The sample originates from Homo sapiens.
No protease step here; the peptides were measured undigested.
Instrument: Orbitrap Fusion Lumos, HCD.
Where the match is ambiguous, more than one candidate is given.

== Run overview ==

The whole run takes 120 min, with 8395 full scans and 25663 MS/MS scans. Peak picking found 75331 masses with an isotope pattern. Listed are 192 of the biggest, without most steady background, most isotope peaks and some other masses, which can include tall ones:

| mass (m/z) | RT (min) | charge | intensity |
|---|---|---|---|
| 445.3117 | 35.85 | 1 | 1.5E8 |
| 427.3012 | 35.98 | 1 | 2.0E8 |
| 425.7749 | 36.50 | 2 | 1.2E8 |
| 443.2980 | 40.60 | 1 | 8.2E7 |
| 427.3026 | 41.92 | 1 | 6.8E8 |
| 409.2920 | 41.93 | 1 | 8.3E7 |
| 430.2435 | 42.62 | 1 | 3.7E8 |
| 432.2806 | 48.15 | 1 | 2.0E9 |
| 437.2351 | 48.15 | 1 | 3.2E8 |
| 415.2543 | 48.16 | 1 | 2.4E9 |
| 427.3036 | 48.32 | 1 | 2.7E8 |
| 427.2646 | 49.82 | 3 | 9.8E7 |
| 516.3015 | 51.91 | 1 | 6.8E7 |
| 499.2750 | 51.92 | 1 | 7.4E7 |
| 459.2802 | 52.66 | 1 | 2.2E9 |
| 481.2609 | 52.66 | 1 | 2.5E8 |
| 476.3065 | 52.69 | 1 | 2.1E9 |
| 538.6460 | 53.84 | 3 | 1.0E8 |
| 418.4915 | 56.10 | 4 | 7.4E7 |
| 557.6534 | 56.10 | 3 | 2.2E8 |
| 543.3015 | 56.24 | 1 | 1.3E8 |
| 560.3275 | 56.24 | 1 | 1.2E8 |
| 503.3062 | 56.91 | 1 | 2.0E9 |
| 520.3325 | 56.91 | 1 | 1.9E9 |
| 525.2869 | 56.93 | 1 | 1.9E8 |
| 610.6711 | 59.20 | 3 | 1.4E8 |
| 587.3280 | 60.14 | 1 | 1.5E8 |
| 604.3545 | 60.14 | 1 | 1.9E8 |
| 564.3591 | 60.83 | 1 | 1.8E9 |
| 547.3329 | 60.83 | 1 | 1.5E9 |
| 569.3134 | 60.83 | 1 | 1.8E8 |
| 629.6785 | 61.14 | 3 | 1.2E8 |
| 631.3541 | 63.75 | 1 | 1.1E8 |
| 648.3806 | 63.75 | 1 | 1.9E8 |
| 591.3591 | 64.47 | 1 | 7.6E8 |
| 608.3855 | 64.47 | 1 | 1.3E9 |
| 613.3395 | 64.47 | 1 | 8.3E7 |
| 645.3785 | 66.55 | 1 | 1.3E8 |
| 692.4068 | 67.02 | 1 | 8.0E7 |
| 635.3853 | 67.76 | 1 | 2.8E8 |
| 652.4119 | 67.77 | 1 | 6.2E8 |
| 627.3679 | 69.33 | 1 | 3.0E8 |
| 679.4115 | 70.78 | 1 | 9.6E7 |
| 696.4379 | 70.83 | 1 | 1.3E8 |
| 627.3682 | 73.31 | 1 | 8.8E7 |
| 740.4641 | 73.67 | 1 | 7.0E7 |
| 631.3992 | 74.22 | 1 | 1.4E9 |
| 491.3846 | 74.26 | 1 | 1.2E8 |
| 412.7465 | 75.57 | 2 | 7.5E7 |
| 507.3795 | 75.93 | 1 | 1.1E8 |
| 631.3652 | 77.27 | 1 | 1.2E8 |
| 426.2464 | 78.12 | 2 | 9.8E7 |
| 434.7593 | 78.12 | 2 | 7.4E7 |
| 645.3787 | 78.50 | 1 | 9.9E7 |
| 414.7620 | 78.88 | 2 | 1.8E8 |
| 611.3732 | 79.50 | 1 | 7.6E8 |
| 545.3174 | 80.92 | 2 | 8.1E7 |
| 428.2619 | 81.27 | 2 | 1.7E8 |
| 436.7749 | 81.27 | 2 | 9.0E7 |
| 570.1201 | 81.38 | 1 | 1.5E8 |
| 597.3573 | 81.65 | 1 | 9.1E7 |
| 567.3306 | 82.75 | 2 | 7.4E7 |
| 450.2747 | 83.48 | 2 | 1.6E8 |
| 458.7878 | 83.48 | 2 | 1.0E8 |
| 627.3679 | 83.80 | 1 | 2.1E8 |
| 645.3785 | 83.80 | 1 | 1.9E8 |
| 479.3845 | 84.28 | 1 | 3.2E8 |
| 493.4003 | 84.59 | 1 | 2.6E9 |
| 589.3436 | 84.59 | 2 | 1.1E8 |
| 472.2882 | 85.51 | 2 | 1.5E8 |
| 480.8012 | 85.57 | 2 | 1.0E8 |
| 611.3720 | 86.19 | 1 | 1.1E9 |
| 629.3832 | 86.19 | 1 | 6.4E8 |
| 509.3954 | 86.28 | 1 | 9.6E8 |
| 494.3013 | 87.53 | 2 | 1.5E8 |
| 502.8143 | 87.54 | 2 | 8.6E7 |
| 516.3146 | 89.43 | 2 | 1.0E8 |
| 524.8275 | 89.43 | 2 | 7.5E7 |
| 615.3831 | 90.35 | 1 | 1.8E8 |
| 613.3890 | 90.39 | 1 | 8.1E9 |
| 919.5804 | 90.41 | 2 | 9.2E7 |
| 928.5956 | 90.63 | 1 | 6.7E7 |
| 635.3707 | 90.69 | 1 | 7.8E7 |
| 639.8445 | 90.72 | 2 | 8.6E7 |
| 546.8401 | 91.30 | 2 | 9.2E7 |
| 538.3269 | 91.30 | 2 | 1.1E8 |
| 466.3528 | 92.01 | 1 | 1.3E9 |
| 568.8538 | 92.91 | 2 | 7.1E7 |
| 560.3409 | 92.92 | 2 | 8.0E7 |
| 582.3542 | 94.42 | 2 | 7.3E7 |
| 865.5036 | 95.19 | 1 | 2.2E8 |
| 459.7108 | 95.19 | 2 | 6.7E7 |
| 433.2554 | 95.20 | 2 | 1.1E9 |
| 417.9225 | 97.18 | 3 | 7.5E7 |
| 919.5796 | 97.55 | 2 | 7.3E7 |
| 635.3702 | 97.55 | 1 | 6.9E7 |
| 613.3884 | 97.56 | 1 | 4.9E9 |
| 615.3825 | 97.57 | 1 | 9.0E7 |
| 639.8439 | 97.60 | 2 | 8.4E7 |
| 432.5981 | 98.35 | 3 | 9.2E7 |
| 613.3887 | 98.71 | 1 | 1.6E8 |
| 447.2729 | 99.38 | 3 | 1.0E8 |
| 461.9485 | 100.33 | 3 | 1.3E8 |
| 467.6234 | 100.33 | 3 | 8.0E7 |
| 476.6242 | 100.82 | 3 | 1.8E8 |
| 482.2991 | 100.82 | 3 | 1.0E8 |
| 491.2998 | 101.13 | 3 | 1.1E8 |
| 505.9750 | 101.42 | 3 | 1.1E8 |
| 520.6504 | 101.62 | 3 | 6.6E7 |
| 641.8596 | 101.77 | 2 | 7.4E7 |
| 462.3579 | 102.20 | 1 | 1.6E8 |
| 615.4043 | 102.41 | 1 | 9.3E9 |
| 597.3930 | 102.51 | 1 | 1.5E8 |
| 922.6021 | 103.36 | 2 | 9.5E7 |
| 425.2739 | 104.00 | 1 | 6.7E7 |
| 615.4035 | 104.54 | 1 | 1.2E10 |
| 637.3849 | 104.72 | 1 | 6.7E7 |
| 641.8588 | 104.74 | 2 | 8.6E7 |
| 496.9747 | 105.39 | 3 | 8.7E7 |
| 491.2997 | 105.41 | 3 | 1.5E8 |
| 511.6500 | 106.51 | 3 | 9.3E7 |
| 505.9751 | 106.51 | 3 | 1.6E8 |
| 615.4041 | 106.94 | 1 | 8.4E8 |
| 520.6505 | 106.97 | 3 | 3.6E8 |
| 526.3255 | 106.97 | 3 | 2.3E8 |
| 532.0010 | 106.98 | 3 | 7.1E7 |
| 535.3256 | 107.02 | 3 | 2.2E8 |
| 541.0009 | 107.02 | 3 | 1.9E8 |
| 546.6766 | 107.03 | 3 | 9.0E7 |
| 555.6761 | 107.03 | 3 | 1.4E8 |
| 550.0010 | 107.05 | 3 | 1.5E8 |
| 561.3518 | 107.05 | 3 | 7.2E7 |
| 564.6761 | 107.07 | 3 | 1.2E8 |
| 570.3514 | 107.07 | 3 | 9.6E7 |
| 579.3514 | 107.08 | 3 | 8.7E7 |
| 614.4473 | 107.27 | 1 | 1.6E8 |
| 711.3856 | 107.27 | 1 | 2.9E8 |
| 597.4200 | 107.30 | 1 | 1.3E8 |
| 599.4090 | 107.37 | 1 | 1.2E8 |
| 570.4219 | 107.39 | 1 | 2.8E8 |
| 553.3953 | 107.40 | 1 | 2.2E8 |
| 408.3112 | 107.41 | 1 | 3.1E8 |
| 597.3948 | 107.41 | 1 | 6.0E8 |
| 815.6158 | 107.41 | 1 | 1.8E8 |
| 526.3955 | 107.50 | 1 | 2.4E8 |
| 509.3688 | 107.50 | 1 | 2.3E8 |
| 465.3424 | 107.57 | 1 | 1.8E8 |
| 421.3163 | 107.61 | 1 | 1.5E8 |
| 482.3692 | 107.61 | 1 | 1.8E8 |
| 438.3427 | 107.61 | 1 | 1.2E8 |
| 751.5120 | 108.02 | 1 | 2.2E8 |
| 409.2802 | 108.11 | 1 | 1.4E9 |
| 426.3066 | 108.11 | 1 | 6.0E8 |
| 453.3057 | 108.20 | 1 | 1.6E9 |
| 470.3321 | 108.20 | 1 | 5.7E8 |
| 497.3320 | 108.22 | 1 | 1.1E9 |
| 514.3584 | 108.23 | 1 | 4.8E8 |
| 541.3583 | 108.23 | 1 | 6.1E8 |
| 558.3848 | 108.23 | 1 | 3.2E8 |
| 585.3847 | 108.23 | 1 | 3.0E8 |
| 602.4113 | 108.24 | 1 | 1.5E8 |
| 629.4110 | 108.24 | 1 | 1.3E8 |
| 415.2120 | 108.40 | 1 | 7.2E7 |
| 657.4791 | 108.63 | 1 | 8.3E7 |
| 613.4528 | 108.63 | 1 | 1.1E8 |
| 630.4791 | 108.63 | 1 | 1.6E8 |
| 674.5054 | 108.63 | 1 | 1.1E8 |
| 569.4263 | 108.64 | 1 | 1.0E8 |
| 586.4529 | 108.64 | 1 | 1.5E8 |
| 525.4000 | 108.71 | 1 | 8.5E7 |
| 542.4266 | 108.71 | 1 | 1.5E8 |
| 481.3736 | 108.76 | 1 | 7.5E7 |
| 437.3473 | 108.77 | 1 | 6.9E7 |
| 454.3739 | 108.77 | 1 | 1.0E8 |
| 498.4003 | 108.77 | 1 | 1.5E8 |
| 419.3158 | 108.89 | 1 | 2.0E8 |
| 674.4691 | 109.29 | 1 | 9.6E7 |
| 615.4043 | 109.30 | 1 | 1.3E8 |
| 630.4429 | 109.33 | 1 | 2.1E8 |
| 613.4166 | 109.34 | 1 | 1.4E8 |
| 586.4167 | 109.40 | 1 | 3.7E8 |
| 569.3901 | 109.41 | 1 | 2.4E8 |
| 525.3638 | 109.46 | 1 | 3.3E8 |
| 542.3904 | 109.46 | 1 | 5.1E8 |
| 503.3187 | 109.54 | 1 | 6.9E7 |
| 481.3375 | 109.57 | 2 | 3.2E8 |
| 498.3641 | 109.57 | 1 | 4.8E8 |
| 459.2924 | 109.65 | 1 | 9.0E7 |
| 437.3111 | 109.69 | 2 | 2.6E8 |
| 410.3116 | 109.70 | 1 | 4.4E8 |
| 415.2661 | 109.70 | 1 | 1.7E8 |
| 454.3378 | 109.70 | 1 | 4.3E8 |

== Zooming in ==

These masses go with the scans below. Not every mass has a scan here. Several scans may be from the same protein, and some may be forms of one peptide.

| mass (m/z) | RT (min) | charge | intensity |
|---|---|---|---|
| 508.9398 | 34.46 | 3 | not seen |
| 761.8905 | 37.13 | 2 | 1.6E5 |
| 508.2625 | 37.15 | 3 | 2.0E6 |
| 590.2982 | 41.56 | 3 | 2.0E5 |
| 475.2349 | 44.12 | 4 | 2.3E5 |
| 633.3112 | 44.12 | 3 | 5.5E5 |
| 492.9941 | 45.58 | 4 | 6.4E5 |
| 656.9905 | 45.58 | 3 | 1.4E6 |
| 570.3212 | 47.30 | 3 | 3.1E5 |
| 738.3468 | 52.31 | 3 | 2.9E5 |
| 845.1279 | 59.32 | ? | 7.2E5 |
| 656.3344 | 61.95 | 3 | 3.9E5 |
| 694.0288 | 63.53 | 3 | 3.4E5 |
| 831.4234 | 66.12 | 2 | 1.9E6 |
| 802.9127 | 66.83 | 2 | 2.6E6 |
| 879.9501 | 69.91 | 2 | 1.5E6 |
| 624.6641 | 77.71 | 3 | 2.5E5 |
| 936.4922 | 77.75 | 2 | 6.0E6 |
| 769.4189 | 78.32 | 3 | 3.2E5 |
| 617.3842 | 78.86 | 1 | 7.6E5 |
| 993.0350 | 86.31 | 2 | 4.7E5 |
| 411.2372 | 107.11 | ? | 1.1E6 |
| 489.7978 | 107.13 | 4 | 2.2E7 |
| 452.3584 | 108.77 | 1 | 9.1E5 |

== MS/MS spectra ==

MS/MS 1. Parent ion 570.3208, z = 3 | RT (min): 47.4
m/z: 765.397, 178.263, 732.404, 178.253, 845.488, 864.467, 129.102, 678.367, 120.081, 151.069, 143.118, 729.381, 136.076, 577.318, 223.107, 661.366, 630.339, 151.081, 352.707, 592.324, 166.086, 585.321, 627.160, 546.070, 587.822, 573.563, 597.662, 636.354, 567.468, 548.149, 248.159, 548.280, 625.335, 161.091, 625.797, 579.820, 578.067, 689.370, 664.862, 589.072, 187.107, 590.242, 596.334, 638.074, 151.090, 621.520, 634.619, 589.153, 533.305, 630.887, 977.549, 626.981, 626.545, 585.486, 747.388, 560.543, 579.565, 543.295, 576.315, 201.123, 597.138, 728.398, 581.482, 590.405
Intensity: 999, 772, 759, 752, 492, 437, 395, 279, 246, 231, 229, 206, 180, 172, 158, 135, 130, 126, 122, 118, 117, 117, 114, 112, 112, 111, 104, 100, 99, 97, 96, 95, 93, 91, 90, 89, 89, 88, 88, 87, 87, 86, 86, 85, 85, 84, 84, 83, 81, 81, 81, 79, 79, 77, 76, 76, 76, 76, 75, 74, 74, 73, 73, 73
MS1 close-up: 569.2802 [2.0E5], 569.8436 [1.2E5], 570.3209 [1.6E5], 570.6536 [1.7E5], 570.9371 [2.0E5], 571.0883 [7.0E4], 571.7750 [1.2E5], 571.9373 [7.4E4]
Putative peptide: AQGKYIAIVSTTVETK
Match probability: 0.99
Source protein: Rab GDP dissociation inhibitor beta (GDI2, P50395)
Fragment ions:
- y1-H2O, 129.102
- immonium Y, 136.076
- y2, 248.159
- b5, 548.280
- y5, 577.318
- b6, 661.366
- y6, 678.367
- b7, 732.404
- y7-H2O, 747.388
- y7, 765.397
- b8, 845.488
- y8, 864.467
- y9, 977.549

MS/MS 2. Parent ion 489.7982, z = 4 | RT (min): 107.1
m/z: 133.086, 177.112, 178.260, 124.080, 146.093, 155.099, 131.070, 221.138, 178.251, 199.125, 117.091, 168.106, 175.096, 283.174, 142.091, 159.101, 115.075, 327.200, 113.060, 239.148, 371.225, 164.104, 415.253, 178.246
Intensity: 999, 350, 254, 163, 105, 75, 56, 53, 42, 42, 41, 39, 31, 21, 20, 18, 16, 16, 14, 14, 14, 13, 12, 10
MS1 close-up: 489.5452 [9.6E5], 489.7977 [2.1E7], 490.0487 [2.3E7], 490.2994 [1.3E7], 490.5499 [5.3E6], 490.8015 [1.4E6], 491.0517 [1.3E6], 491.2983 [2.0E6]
Putative peptide: no peptide assigned

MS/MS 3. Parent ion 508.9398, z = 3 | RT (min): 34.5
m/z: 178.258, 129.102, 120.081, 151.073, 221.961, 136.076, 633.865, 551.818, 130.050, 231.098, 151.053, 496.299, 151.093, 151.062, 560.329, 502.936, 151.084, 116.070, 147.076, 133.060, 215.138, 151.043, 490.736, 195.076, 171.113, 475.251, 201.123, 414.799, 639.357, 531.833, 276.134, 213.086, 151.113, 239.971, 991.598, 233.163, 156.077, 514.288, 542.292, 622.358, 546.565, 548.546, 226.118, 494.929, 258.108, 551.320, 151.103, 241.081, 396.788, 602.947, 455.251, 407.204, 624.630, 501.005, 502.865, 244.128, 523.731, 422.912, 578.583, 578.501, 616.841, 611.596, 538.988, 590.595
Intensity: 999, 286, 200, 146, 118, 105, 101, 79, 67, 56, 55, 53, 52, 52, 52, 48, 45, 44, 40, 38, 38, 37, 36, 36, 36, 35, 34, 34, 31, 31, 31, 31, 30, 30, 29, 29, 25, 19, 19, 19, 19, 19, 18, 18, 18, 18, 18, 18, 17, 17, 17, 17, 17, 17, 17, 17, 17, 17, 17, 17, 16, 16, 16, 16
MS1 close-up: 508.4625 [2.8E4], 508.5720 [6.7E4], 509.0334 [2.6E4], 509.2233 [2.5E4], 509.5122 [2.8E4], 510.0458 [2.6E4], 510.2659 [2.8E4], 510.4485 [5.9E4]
Putative peptide: EEFQFIKKAKEQ
Match probability: 0.90
Source protein: Microfibrillar-associated protein 1 (MFAP1, P55081)
Fragment ions:
- immonium F, 120.081
- y1-NH3, 130.050
- y1, 147.076
- a2, 231.098
- b2-H2O, 241.081
- y2-H2O, 258.108
- y10+++, 422.912
- y4, 475.251
- y8++, 496.299
- prec-H2O+++, 502.936
- y9-H2O++, 551.320
- y9-NH3++, 551.818
- y9++, 560.329
- b10-NH3++, 616.841
- y10++, 633.865
- y8, 991.598

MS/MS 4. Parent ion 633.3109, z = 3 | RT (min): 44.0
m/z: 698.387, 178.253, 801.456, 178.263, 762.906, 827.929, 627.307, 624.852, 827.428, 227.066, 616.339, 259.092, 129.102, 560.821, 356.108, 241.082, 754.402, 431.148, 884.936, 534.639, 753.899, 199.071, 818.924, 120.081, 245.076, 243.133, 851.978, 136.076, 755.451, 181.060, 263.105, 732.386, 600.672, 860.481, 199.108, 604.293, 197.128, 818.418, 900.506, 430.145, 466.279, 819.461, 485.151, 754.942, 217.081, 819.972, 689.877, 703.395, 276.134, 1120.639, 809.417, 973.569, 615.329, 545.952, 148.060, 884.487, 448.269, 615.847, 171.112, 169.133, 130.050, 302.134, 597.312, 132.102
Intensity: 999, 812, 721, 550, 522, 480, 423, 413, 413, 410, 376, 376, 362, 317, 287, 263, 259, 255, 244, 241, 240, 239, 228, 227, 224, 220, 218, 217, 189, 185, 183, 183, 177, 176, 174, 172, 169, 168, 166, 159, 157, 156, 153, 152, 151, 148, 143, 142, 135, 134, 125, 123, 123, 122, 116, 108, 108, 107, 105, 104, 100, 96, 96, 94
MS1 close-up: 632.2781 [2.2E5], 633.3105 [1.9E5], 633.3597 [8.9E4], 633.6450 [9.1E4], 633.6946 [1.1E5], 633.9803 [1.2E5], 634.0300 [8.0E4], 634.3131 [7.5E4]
Putative peptide: EDEEFQFIKKAKEQE
Match probability: 0.99
Source protein: Microfibrillar-associated protein 1 (MFAP1, P55081)
Fragment ions:
- immonium F, 120.081
- y1-H2O, 130.050
- y1, 148.060
- a2, 217.081
- b2-H2O, 227.066
- b2, 245.076
- y2-NH3, 259.092
- internal FQ, 276.134
- b3-H2O, 356.108
- b4-H2O, 485.151
- y9++, 560.821
- y5, 604.293
- y10-H2O++, 615.847
- y10-NH3++, 616.339
- y10++, 624.852
- prec-H2O+++, 627.307
- y11-NH3++, 689.877
- y11++, 698.387
- y6, 732.386
- y12-H2O++, 753.899
- y12-NH3++, 754.402
- y12++, 762.906
- y13-H2O++, 818.418
- y13-NH3++, 818.924
- y13++, 827.428
- y13++ isotope, 827.929
- y7, 860.481
- y14++, 884.936
- y8, 973.569
- y9, 1120.639

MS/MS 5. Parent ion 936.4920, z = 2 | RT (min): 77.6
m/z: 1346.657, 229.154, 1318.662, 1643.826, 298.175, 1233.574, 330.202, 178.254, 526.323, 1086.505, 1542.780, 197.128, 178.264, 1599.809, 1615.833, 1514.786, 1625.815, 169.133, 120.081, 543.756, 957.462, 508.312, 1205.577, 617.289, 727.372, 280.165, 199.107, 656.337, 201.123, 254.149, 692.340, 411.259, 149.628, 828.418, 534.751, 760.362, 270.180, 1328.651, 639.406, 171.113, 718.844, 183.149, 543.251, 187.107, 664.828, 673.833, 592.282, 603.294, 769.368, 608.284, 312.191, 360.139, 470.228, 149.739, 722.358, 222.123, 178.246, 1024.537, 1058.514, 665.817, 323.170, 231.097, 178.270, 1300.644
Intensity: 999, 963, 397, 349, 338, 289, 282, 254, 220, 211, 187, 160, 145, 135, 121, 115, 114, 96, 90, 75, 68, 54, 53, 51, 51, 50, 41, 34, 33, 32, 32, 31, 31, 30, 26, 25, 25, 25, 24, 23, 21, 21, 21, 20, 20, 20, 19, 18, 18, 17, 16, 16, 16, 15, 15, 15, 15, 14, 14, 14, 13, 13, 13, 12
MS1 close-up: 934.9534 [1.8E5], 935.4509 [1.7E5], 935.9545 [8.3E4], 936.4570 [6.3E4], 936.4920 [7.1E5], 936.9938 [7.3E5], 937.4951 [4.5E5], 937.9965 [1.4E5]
Putative peptide: GERAELATEEFLPVTPI
Match probability: 0.99
Source protein: 26S proteasome non-ATPase regulatory subunit 2 (PSMD2, Q13200)
Fragment ions:
- immonium F, 120.081
- internal PV-CO, 169.133
- internal TP-CO, 171.113
- internal PV, 197.128
- internal TP, 199.107
- internal VT, 201.123
- y2, 229.154
- internal TE, 231.097
- internal PVT-H2O, 280.165
- internal PVT, 298.175
- y3-H2O, 312.191
- y3, 330.202
- internal TEE, 360.139
- y4-H2O, 411.259
- b9-H2O++, 470.228
- y5-H2O, 508.312
- y5, 526.323
- b10-H2O++, 534.751
- b5, 543.251
- b10++, 543.756
- b11-H2O++, 608.284
- b11++, 617.289
- y6, 639.406
- b6, 656.337
- b12-H2O++, 664.828
- b12++, 673.833
- b13++, 722.358
- b7, 727.372
- b8, 828.418
- b9, 957.462
- a10, 1058.514
- b10, 1086.505
- a11, 1205.577
- b11, 1233.574
- a12, 1318.662
- b12-H2O, 1328.651
- b12, 1346.657
- a14, 1514.786
- b14, 1542.780
- a15, 1615.833
- b15-H2O, 1625.815
- b15, 1643.826

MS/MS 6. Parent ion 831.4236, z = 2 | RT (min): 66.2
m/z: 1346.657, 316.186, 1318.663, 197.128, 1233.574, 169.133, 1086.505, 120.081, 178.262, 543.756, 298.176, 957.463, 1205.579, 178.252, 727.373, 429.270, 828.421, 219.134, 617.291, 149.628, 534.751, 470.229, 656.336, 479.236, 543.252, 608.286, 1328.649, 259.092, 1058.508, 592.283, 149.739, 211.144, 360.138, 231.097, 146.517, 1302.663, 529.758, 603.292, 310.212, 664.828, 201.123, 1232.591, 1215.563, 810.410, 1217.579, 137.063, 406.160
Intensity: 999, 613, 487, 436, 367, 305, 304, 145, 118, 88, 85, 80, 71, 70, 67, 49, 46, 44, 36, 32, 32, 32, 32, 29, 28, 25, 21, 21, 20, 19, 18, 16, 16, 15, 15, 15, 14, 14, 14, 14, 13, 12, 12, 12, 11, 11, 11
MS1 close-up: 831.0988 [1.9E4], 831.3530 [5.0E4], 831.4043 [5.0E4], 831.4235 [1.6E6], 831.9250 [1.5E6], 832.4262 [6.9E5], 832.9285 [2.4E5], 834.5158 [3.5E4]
Relative to scan 5, the neutral mass is about 210.14 Da lighter. Recurring here: that scan's b7, b8, b9, b10, b10++, b11, b11++ and b12. Moved by the same mass: scan 5's y5 to 316.186 (y3 here), y6 to 429.270 (y4 here).
Putative peptide: GERAELATEEFLPVT
Match probability: 0.99
Source protein: 26S proteasome non-ATPase regulatory subunit 2 (PSMD2, Q13200)
Fragment ions:
- immonium F, 120.081
- internal PV-CO, 169.133
- internal PV, 197.128
- y2-H2O, 201.123
- internal LP, 211.144
- y2, 219.134
- internal TE, 231.097
- internal EE, 259.092
- y3-H2O, 298.176
- internal LPV, 310.212
- y3, 316.186
- internal TEE, 360.138
- internal EEF, 406.160
- y4, 429.270
- b9-H2O++, 470.229
- b9++, 479.236
- b10-H2O++, 534.751
- b5, 543.252
- b10++, 543.756
- b11-H2O++, 608.286
- b11++, 617.291
- b6, 656.336
- b12-H2O++, 664.828
- b7, 727.373
- b8-H2O, 810.410
- b8, 828.421
- b9, 957.463
- a10, 1058.508
- b10, 1086.505
- a11, 1205.579
- b11-H2O, 1215.563
- b11, 1233.574
- a12, 1318.663
- b12-H2O, 1328.649
- b12, 1346.657

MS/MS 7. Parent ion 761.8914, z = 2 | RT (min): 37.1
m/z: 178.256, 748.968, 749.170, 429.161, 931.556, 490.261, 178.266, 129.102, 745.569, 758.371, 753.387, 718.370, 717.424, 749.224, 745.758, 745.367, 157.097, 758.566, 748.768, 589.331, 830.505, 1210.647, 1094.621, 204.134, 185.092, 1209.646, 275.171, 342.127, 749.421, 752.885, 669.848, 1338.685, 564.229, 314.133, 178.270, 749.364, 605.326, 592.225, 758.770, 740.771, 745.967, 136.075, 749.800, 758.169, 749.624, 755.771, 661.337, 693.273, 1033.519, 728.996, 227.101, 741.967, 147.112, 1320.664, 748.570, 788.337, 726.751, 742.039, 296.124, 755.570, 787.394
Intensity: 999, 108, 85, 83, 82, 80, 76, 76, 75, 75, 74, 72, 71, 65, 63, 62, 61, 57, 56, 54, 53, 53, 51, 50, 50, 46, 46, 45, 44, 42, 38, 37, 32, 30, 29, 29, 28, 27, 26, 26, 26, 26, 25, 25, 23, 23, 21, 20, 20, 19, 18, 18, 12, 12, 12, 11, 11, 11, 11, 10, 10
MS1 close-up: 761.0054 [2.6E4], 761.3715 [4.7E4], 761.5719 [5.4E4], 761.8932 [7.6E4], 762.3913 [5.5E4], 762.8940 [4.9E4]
Putative peptide: SPEDYTLKVSQAGK
Match probability: 0.99
Source protein: Cathepsin D (CTSD, P07339)
Fragment ions:
- y1-H2O, 129.102
- immonium Y, 136.075
- y1, 147.112
- a2, 157.097
- b2, 185.092
- y2, 204.134
- y3, 275.171
- b3-H2O, 296.124
- b3, 314.133
- internal PED, 342.127
- b4, 429.161
- y5, 490.261
- a5, 564.229
- y6, 589.331
- b5, 592.225
- y11++, 605.326
- y12-NH3++, 661.337
- y12++, 669.848
- b6, 693.273
- y7, 717.424
- y13++, 718.370
- prec-H2O++, 752.885
- prec-H2O++ isotope, 753.387
- b7-H2O, 788.337
- y8, 830.505
- y9, 931.556
- b9, 1033.519
- y10, 1094.621
- y11, 1209.646
- y11 isotope, 1210.647
- y12, 1338.685

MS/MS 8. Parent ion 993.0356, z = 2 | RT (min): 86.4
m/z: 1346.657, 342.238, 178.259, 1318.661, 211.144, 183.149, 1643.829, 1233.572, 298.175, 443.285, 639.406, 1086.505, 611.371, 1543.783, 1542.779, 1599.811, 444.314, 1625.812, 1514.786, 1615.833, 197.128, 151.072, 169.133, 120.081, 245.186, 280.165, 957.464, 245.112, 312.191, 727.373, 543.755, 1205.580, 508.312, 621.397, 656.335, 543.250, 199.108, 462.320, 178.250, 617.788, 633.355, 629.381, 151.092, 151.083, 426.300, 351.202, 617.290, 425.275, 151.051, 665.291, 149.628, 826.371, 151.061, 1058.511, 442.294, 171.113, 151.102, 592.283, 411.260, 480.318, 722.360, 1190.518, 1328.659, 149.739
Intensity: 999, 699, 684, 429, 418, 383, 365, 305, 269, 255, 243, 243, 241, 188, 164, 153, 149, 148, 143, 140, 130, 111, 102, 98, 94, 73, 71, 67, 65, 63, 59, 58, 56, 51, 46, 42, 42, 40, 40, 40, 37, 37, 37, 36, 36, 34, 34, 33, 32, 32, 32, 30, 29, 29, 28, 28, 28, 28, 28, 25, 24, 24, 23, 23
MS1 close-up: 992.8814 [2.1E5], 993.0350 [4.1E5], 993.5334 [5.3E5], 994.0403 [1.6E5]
Relative to scan 5, the neutral mass is about 113.09 Da heavier. Shared peaks include that scan's b10, b10++, b11, b11++, b12, b13++, b14 and b15. Shifted by that mass: that scan's y2 to 342.238 (y3 here), y3 to 443.285 (y4 here), y5 to 639.406 (y6 here).
Putative peptide: GERAELATEEFLPVTPIL
Match probability: 0.99
Source protein: 26S proteasome non-ATPase regulatory subunit 2 (PSMD2, Q13200)
Fragment ions:
- immonium F, 120.081
- internal PV-CO, 169.133
- internal TP-CO, 171.113
- internal LP-CO, 183.149
- internal PV, 197.128
- internal TP, 199.108
- internal LP, 211.144
- y2, 245.186
- internal PVT-H2O, 280.165
- internal PVT, 298.175
- internal TPI, 312.191
- y3, 342.238
- internal LPVT, 411.260
- y4-H2O, 425.275
- y4, 443.285
- internal PVTPI, 508.312
- b5, 543.250
- b10++, 543.755
- b11++, 617.290
- b11++ isotope, 617.788
- y6-H2O, 621.397
- y6, 639.406
- b6, 656.335
- b13++, 722.360
- b7, 727.373
- b9, 957.464
- a10, 1058.511
- b10, 1086.505
- a11, 1205.580
- b11, 1233.572
- a12, 1318.661
- b12, 1346.657
- a14, 1514.786
- b14, 1542.779
- b14 isotope, 1543.783
- a15, 1615.833
- b15-H2O, 1625.812
- b15, 1643.829

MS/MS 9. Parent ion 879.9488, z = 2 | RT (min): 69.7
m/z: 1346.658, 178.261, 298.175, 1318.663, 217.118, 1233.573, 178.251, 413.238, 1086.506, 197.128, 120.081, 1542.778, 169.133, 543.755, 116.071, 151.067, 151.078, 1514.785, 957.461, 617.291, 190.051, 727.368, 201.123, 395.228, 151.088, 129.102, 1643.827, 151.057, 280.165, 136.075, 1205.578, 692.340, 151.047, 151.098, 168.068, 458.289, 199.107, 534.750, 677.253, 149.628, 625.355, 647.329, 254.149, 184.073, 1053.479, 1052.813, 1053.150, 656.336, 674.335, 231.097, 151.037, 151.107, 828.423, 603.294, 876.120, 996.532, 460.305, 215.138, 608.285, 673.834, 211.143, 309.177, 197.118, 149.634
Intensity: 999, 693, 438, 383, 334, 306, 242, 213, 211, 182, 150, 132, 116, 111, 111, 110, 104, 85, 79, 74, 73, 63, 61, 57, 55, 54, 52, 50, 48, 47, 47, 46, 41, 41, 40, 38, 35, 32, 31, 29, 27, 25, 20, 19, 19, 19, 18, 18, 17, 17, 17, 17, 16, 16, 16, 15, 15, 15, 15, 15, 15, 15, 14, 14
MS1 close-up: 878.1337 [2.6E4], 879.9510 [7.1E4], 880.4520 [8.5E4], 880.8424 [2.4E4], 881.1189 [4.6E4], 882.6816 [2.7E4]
Relative to scan 6, this peptide measures about 97.05 Da heavier. The peaks in common include that scan's b7, b8, b9, b10, b10++, b11, b11++ and b12. Shifted by that mass: that scan's y3 to 413.238 (y4 here).
Putative peptide: GERAELATEEFLPVTP
Match probability: 0.99
Source protein: 26S proteasome non-ATPase regulatory subunit 2 (PSMD2, Q13200)
Fragment ions:
- y1, 116.071
- immonium F, 120.081
- internal PV-CO, 169.133
- internal PV, 197.128
- y2-H2O, 199.107
- internal VT, 201.123
- internal LP, 211.143
- y2, 217.118
- internal TE, 231.097
- y3-H2O, 298.175
- y4-H2O, 395.228
- y4, 413.238
- b10-H2O++, 534.750
- b10++, 543.755
- b11-H2O++, 608.285
- b11++, 617.291
- b6, 656.336
- b12++, 673.834
- b12++ isotope, 674.335
- b7, 727.368
- b8, 828.423
- b9, 957.461
- b10, 1086.506
- a11, 1205.578
- b11, 1233.573
- a12, 1318.663
- b12, 1346.658
- a14, 1514.785
- b14, 1542.778
- b15, 1643.827

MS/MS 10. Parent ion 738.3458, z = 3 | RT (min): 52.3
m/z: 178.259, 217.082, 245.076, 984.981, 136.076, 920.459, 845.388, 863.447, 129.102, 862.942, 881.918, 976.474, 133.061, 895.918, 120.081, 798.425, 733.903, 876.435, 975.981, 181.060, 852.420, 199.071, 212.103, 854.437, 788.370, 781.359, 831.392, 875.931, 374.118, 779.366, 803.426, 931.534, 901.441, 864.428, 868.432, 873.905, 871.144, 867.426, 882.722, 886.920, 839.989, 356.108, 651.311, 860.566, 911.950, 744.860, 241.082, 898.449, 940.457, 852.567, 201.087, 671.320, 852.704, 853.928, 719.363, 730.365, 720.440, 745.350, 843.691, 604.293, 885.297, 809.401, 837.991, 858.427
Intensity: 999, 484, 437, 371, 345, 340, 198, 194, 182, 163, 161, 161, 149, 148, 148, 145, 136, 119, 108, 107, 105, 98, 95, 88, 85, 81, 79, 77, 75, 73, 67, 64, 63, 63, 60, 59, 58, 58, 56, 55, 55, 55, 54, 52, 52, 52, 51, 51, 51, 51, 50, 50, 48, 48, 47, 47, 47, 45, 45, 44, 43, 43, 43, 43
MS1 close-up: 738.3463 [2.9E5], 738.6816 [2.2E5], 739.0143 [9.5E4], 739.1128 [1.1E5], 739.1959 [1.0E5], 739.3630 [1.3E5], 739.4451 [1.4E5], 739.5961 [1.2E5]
Putative peptide: DEEDEEFQFIKKAKEQEA
Match probability: 0.90
Source protein: Microfibrillar-associated protein 1 (MFAP1, P55081)
Fragment ions:
- immonium F, 120.081
- y2-H2O, 201.087
- a2, 217.082
- b2, 245.076
- b3-H2O, 356.108
- b3, 374.118
- y5, 604.293
- y12++, 733.903
- y13++, 798.425
- y7, 803.426
- y14-NH3++, 854.437
- y14++, 862.942
- y14++ isotope, 863.447
- y15-NH3++, 911.950
- y15++, 920.459
- y16-H2O++, 975.981
- y16-NH3++, 976.474
- y16++, 984.981

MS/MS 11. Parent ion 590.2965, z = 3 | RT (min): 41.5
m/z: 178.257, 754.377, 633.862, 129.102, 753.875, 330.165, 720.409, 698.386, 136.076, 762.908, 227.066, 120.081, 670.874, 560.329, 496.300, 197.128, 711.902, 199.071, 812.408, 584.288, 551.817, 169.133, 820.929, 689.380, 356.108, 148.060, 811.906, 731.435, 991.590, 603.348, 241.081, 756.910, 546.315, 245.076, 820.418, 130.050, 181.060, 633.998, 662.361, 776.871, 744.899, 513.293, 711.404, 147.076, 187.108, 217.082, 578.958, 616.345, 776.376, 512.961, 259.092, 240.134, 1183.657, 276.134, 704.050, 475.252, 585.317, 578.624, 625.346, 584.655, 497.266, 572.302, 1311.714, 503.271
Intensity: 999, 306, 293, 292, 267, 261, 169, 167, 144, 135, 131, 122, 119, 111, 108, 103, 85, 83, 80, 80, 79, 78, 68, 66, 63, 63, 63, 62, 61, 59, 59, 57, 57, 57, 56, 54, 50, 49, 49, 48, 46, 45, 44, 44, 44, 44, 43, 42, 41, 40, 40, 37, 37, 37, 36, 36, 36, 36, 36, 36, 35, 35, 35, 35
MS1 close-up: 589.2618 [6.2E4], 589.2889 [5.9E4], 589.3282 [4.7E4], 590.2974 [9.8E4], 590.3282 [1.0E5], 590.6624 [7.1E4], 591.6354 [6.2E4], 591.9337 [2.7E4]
Against scan 4, this peptide measures about 129.04 Da lighter. The peaks in common include that scan's b2. Shifted by that mass, divided by the ion's charge: scan 4's y5 to 475.252 (y4 here), y6 to 603.348 (y5 here), y7 to 731.435 (y6 here), y9 to 991.590 (y8 here), y9++ to 496.300 (y8++ here).
Putative peptide: EDEEFQFIKKAKEQ
Match probability: 0.99
Source protein: Microfibrillar-associated protein 1 (MFAP1, P55081)
Fragment ions:
- immonium F, 120.081
- y1-NH3, 130.050
- y1, 147.076
- a2, 217.082
- b2-H2O, 227.066
- b2, 245.076
- y2-NH3, 259.092
- b3-H2O, 356.108
- y4, 475.252
- y8++, 496.300
- y9-NH3++, 551.817
- y9++, 560.329
- prec-H2O+++, 584.288
- y5, 603.348
- y10-NH3++, 625.346
- y10++, 633.862
- y11-H2O++, 689.380
- y11++, 698.386
- y6, 731.435
- y12++, 762.908
- b13++, 811.906
- b13++ isotope, 812.408
- y13++, 820.418
- y8, 991.590

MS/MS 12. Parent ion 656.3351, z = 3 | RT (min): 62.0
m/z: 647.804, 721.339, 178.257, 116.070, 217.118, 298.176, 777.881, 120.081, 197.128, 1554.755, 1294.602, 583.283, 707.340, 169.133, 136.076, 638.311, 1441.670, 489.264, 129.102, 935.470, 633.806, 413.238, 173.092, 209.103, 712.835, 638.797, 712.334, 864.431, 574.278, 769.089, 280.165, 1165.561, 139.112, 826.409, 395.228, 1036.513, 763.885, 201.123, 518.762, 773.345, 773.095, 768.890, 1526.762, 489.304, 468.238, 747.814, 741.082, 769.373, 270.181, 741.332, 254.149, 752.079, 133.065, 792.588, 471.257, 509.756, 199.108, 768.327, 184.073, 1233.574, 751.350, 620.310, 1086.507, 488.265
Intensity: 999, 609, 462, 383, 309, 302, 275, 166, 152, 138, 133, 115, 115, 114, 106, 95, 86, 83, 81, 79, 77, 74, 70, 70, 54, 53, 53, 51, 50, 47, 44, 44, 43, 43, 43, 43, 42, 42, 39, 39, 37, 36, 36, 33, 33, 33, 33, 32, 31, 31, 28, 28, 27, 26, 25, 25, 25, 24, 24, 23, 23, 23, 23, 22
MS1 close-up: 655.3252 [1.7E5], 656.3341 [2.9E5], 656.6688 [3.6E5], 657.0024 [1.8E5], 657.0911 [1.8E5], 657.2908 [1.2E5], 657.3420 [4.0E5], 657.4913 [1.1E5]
Against scan 9, the neutral mass is about 208.10 Da heavier. Recurring here: scan 9's y1, y2 and y4. Moved by the same mass: that scan's b6 to 864.431 (b8 here), b7 to 935.470 (b9 here), b8 to 1036.513 (b10 here), b9 to 1165.561 (b11 here), b10 to 1294.602 (b12 here).
Putative peptide: AHGERAELATEEFLPVTP
Match probability: 0.99
Source protein: 26S proteasome non-ATPase regulatory subunit 2 (PSMD2, Q13200)
Fragment ions:
- y1, 116.070
- immonium F, 120.081
- internal PV-CO, 169.133
- internal AT, 173.092
- internal PV, 197.128
- y2-H2O, 199.108
- internal VT, 201.123
- b2, 209.103
- y2, 217.118
- y3-H2O, 298.176
- y4-H2O, 395.228
- y4, 413.238
- b9++, 468.238
- b10-H2O++, 509.756
- b10++, 518.762
- b11-H2O++, 574.278
- b11++, 583.283
- b12-H2O++, 638.797
- b12++, 647.804
- b13-H2O++, 712.334
- b13-H2O++ isotope, 712.835
- b13++, 721.339
- b7, 751.350
- b14-NH3++, 769.373
- b14++, 777.881
- b15++, 826.409
- b8, 864.431
- b9, 935.470
- b10, 1036.513
- b11, 1165.561
- b12, 1294.602
- b13, 1441.670
- a14, 1526.762
- b14, 1554.755

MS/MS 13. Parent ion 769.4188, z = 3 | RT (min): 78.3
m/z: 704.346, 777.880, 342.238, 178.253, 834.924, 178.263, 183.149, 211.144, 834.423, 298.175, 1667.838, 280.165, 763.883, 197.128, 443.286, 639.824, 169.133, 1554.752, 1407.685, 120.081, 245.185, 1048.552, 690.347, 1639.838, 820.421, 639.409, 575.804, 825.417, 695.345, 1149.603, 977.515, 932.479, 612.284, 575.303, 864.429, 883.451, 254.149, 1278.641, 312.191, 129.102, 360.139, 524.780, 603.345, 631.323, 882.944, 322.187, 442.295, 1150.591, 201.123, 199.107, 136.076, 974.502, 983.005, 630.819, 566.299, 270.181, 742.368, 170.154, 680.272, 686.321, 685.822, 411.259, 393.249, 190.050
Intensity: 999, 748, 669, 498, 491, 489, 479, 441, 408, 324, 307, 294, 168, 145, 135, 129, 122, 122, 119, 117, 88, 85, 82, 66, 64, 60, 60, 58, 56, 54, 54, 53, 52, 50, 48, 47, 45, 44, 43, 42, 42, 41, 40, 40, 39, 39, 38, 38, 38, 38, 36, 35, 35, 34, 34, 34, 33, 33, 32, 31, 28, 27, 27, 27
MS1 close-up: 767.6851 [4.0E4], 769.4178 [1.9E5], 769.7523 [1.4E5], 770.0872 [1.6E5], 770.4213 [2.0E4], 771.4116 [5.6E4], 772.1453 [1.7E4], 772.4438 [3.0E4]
Relative to scan 8, the neutral mass is about 321.18 Da heavier. Recurring here: that scan's y2, y3, y4 and y6. Moved by the same mass: that scan's b5 to 864.429 (b8 here), b6 to 977.515 (b9 here), b7 to 1048.552 (b10 here), b9 to 1278.641 (b12 here), b10 to 1407.685 (b13 here).
Putative peptide: LAHGERAELATEEFLPVTPIL
Match probability: 0.99
Source protein: 26S proteasome non-ATPase regulatory subunit 2 (PSMD2, Q13200)
Fragment ions:
- immonium F, 120.081
- internal PV-CO, 169.133
- internal LP-CO, 183.149
- internal PV, 197.128
- internal TP, 199.107
- internal VT, 201.123
- internal LP, 211.144
- y2, 245.185
- internal PVT-H2O, 280.165
- internal PVT, 298.175
- internal TPI, 312.191
- b3, 322.187
- y3, 342.238
- internal TEE, 360.139
- internal LPVT, 411.259
- y4, 443.286
- b10++, 524.780
- b11-H2O++, 566.299
- b11++, 575.303
- b11++ isotope, 575.804
- b12-H2O++, 630.819
- b12-H2O++ isotope, 631.323
- y6, 639.409
- b12++, 639.824
- b13-H2O++, 695.345
- b13++, 704.346
- b14++, 777.880
- b15-H2O++, 825.417
- b15++, 834.423
- b15++ isotope, 834.924
- b8, 864.429
- b16++, 882.944
- b16++ isotope, 883.451
- b17++, 932.479
- b18-NH3++, 974.502
- b9, 977.515
- b18++, 983.005
- b10, 1048.552
- b11, 1149.603
- b12, 1278.641
- b13, 1407.685
- b14, 1554.752
- a15, 1639.838
- b15, 1667.838

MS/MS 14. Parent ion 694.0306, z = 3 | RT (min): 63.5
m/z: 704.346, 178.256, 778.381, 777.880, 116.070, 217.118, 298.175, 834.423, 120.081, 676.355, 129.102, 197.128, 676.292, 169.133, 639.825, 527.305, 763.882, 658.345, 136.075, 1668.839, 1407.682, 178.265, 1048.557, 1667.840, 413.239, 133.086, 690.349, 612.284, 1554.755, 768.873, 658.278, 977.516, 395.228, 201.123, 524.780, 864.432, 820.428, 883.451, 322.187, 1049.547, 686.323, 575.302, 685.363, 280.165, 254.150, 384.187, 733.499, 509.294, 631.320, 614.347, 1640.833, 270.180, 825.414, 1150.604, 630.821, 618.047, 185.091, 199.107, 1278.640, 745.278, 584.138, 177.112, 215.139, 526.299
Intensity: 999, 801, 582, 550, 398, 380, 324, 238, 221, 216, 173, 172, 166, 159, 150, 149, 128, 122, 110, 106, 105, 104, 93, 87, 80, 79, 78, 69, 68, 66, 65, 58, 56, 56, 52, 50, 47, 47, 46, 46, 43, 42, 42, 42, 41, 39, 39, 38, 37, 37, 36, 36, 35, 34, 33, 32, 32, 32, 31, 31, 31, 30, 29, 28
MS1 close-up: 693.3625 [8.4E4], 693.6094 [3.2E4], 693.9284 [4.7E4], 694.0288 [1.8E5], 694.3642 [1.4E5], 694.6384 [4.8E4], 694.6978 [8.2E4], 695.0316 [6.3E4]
Relative to scan 12, the neutral mass is about 113.09 Da heavier. The peaks in common include scan 12's y1, y2 and y4. Shifted by that mass, divided by the ion's charge: that scan's b2 to 322.187 (b3 here), b7 to 864.432 (b8 here), b8 to 977.516 (b9 here), b9 to 1048.557 (b10 here), b9++ to 524.780 (b10++ here).
Putative peptide: LAHGERAELATEEFLPVTP
Match probability: 0.99
Source protein: 26S proteasome non-ATPase regulatory subunit 2 (PSMD2, Q13200)
Fragment ions:
- y1, 116.070
- immonium F, 120.081
- internal PV-CO, 169.133
- internal PV, 197.128
- y2-H2O, 199.107
- internal VT, 201.123
- y2, 217.118
- y3-H2O, 298.175
- b3, 322.187
- y4-H2O, 395.228
- y4, 413.239
- b10++, 524.780
- b11++, 575.302
- b12-H2O++, 630.821
- b12-H2O++ isotope, 631.320
- b12++, 639.825
- b13++, 704.346
- b14-H2O++, 768.873
- b14++, 777.880
- b14++ isotope, 778.381
- b15-H2O++, 825.414
- b15++, 834.423
- b8, 864.432
- b9, 977.516
- b10, 1048.557
- b12, 1278.640
- b13, 1407.682
- b14, 1554.755
- b15, 1667.840
- b15 isotope, 1668.839

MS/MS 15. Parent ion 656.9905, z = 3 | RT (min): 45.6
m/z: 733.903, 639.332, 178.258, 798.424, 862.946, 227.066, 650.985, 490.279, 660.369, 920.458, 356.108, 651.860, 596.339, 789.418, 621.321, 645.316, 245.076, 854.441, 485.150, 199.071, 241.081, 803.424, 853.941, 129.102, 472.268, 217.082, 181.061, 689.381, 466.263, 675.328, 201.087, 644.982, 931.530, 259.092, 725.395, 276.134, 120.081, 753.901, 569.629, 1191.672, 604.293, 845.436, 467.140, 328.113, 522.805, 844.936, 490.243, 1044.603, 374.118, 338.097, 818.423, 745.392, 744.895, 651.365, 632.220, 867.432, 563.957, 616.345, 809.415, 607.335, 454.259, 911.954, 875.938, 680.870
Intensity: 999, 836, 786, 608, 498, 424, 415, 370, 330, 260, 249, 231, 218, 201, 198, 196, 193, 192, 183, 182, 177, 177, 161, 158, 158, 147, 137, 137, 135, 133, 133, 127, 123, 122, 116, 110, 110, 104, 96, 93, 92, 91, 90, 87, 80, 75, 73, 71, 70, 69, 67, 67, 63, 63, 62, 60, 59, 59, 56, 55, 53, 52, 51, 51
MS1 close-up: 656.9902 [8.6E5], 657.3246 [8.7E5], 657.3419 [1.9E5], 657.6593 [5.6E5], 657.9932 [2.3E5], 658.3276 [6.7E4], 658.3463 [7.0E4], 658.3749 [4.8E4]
Compared with scan 4, this peptide measures about 71.04 Da heavier. The peaks in common include that scan's b2. Shifted by that mass, divided by the ion's charge: that scan's y5 to 675.328 (y6 here), y6 to 803.424 (y7 here), y8 to 1044.603 (y9 here), y9 to 1191.672 (y10 here), y9++ to 596.339 (y10++ here).
Putative peptide: EDEEFQFIKKAKEQEA
Match probability: 0.99
Source protein: Microfibrillar-associated protein 1 (MFAP1, P55081)
Fragment ions:
- immonium F, 120.081
- y2-H2O, 201.087
- a2, 217.082
- b2-H2O, 227.066
- internal EE-H2O, 241.081
- b2, 245.076
- internal EE, 259.092
- internal FQ, 276.134
- b3-H2O, 356.108
- b3, 374.118
- y8++, 466.263
- b4-H2O, 485.150
- y9++, 522.805
- y10++, 596.339
- y5, 604.293
- b5-H2O, 632.220
- prec-H2O+++, 650.985
- y11-H2O++, 651.365
- y11-NH3++, 651.860
- y11++, 660.369
- y6, 675.328
- y12-NH3++, 725.395
- y12++, 733.903
- y13-H2O++, 789.418
- y13++, 798.424
- y7, 803.424
- y14-H2O++, 853.941
- y14-H2O++ isotope, 854.441
- y14++, 862.946
- b14++, 875.938
- y15-NH3++, 911.954
- y15++, 920.458
- y9, 1044.603
- y10, 1191.672

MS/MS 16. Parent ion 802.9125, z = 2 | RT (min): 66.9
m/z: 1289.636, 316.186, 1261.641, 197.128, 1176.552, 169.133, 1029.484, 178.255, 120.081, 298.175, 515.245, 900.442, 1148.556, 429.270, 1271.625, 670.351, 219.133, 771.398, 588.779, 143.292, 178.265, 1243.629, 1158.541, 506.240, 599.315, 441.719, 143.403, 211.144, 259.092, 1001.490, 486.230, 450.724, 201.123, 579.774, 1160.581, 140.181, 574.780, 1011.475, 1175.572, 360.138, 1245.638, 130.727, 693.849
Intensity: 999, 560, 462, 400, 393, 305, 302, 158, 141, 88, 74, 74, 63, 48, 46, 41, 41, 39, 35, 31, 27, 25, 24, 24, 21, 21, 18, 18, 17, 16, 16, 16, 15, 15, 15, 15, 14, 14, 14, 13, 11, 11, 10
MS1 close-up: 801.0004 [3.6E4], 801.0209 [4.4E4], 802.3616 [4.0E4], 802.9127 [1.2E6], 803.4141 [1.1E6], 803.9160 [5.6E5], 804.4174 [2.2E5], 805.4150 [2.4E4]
Against scan 6, this peptide measures about 57.02 Da lighter. Recurring here: that scan's y2, y3 and y4. Moved by the same mass: that scan's b5 to 486.230 (b4 here), b6 to 599.315 (b5 here), b7 to 670.351 (b6 here), b8 to 771.398 (b7 here), b9 to 900.442 (b8 here).
Putative peptide: ERAELATEEFLPVT
Match probability: 0.99
Source protein: 26S proteasome non-ATPase regulatory subunit 2 (PSMD2, Q13200)
Fragment ions:
- immonium F, 120.081
- internal PV-CO, 169.133
- internal PV, 197.128
- y2-H2O, 201.123
- internal LP, 211.144
- y2, 219.133
- internal EE, 259.092
- y3-H2O, 298.175
- y3, 316.186
- internal TEE, 360.138
- y4, 429.270
- b8-H2O++, 441.719
- b8++, 450.724
- b4, 486.230
- b9-H2O++, 506.240
- b9++, 515.245
- b10-H2O++, 579.774
- b10++, 588.779
- b5, 599.315
- b6, 670.351
- b12++, 693.849
- b7, 771.398
- b8, 900.442
- a9, 1001.490
- b9-H2O, 1011.475
- b9, 1029.484
- a10, 1148.556
- b10-H2O, 1158.541
- b10, 1176.552
- a11, 1261.641
- b11-H2O, 1271.625
- b11, 1289.636

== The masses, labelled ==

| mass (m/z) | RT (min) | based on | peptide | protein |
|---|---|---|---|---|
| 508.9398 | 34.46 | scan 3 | EEFQFIKKAKEQ | MFAP1 |
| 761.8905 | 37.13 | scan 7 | SPEDYTLKVSQAGK | CTSD |
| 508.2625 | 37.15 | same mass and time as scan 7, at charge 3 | SPEDYTLKVSQAGK | CTSD |
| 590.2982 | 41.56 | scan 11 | EDEEFQFIKKAKEQ | MFAP1 |
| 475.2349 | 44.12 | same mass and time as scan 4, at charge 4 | EDEEFQFIKKAKEQE | MFAP1 |
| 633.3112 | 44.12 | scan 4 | EDEEFQFIKKAKEQE | MFAP1 |
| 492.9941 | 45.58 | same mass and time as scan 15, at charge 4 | EDEEFQFIKKAKEQEA | MFAP1 |
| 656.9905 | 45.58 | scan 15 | EDEEFQFIKKAKEQEA | MFAP1 |
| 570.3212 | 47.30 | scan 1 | AQGKYIAIVSTTVETK | GDI2 |
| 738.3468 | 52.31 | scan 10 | DEEDEEFQFIKKAKEQEA | MFAP1 |
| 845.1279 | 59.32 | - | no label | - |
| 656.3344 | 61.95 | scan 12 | AHGERAELATEEFLPVTP | PSMD2 |
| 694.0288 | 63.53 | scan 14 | LAHGERAELATEEFLPVTP | PSMD2 |
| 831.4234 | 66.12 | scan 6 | GERAELATEEFLPVT | PSMD2 |
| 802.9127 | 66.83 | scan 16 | ERAELATEEFLPVT | PSMD2 |
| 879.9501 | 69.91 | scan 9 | GERAELATEEFLPVTP | PSMD2 |
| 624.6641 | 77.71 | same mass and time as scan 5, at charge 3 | GERAELATEEFLPVTPI | PSMD2 |
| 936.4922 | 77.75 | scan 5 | GERAELATEEFLPVTPI | PSMD2 |
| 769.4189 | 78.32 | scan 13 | LAHGERAELATEEFLPVTPIL | PSMD2 |
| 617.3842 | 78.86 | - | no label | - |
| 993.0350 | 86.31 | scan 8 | GERAELATEEFLPVTPIL | PSMD2 |
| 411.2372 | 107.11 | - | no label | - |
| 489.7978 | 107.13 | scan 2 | likely a PEG-type polymer or detergent, one of a series 44.026 Da apart in neutral mass | - |
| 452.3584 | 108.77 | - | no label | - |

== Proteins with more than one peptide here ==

- Scans 3, 4, 10, 11 and 15: 5 peptides of Microfibrillar-associated protein 1 (MFAP1, P55081). These scans cover residues 54-71 of its 439 residues.
- Scans 5, 6, 8, 9, 12, 13, 14 and 16: 8 peptides of 26S proteasome non-ATPase regulatory subunit 2 (PSMD2, Q13200). These scans cover residues 874-894 of its 908 residues.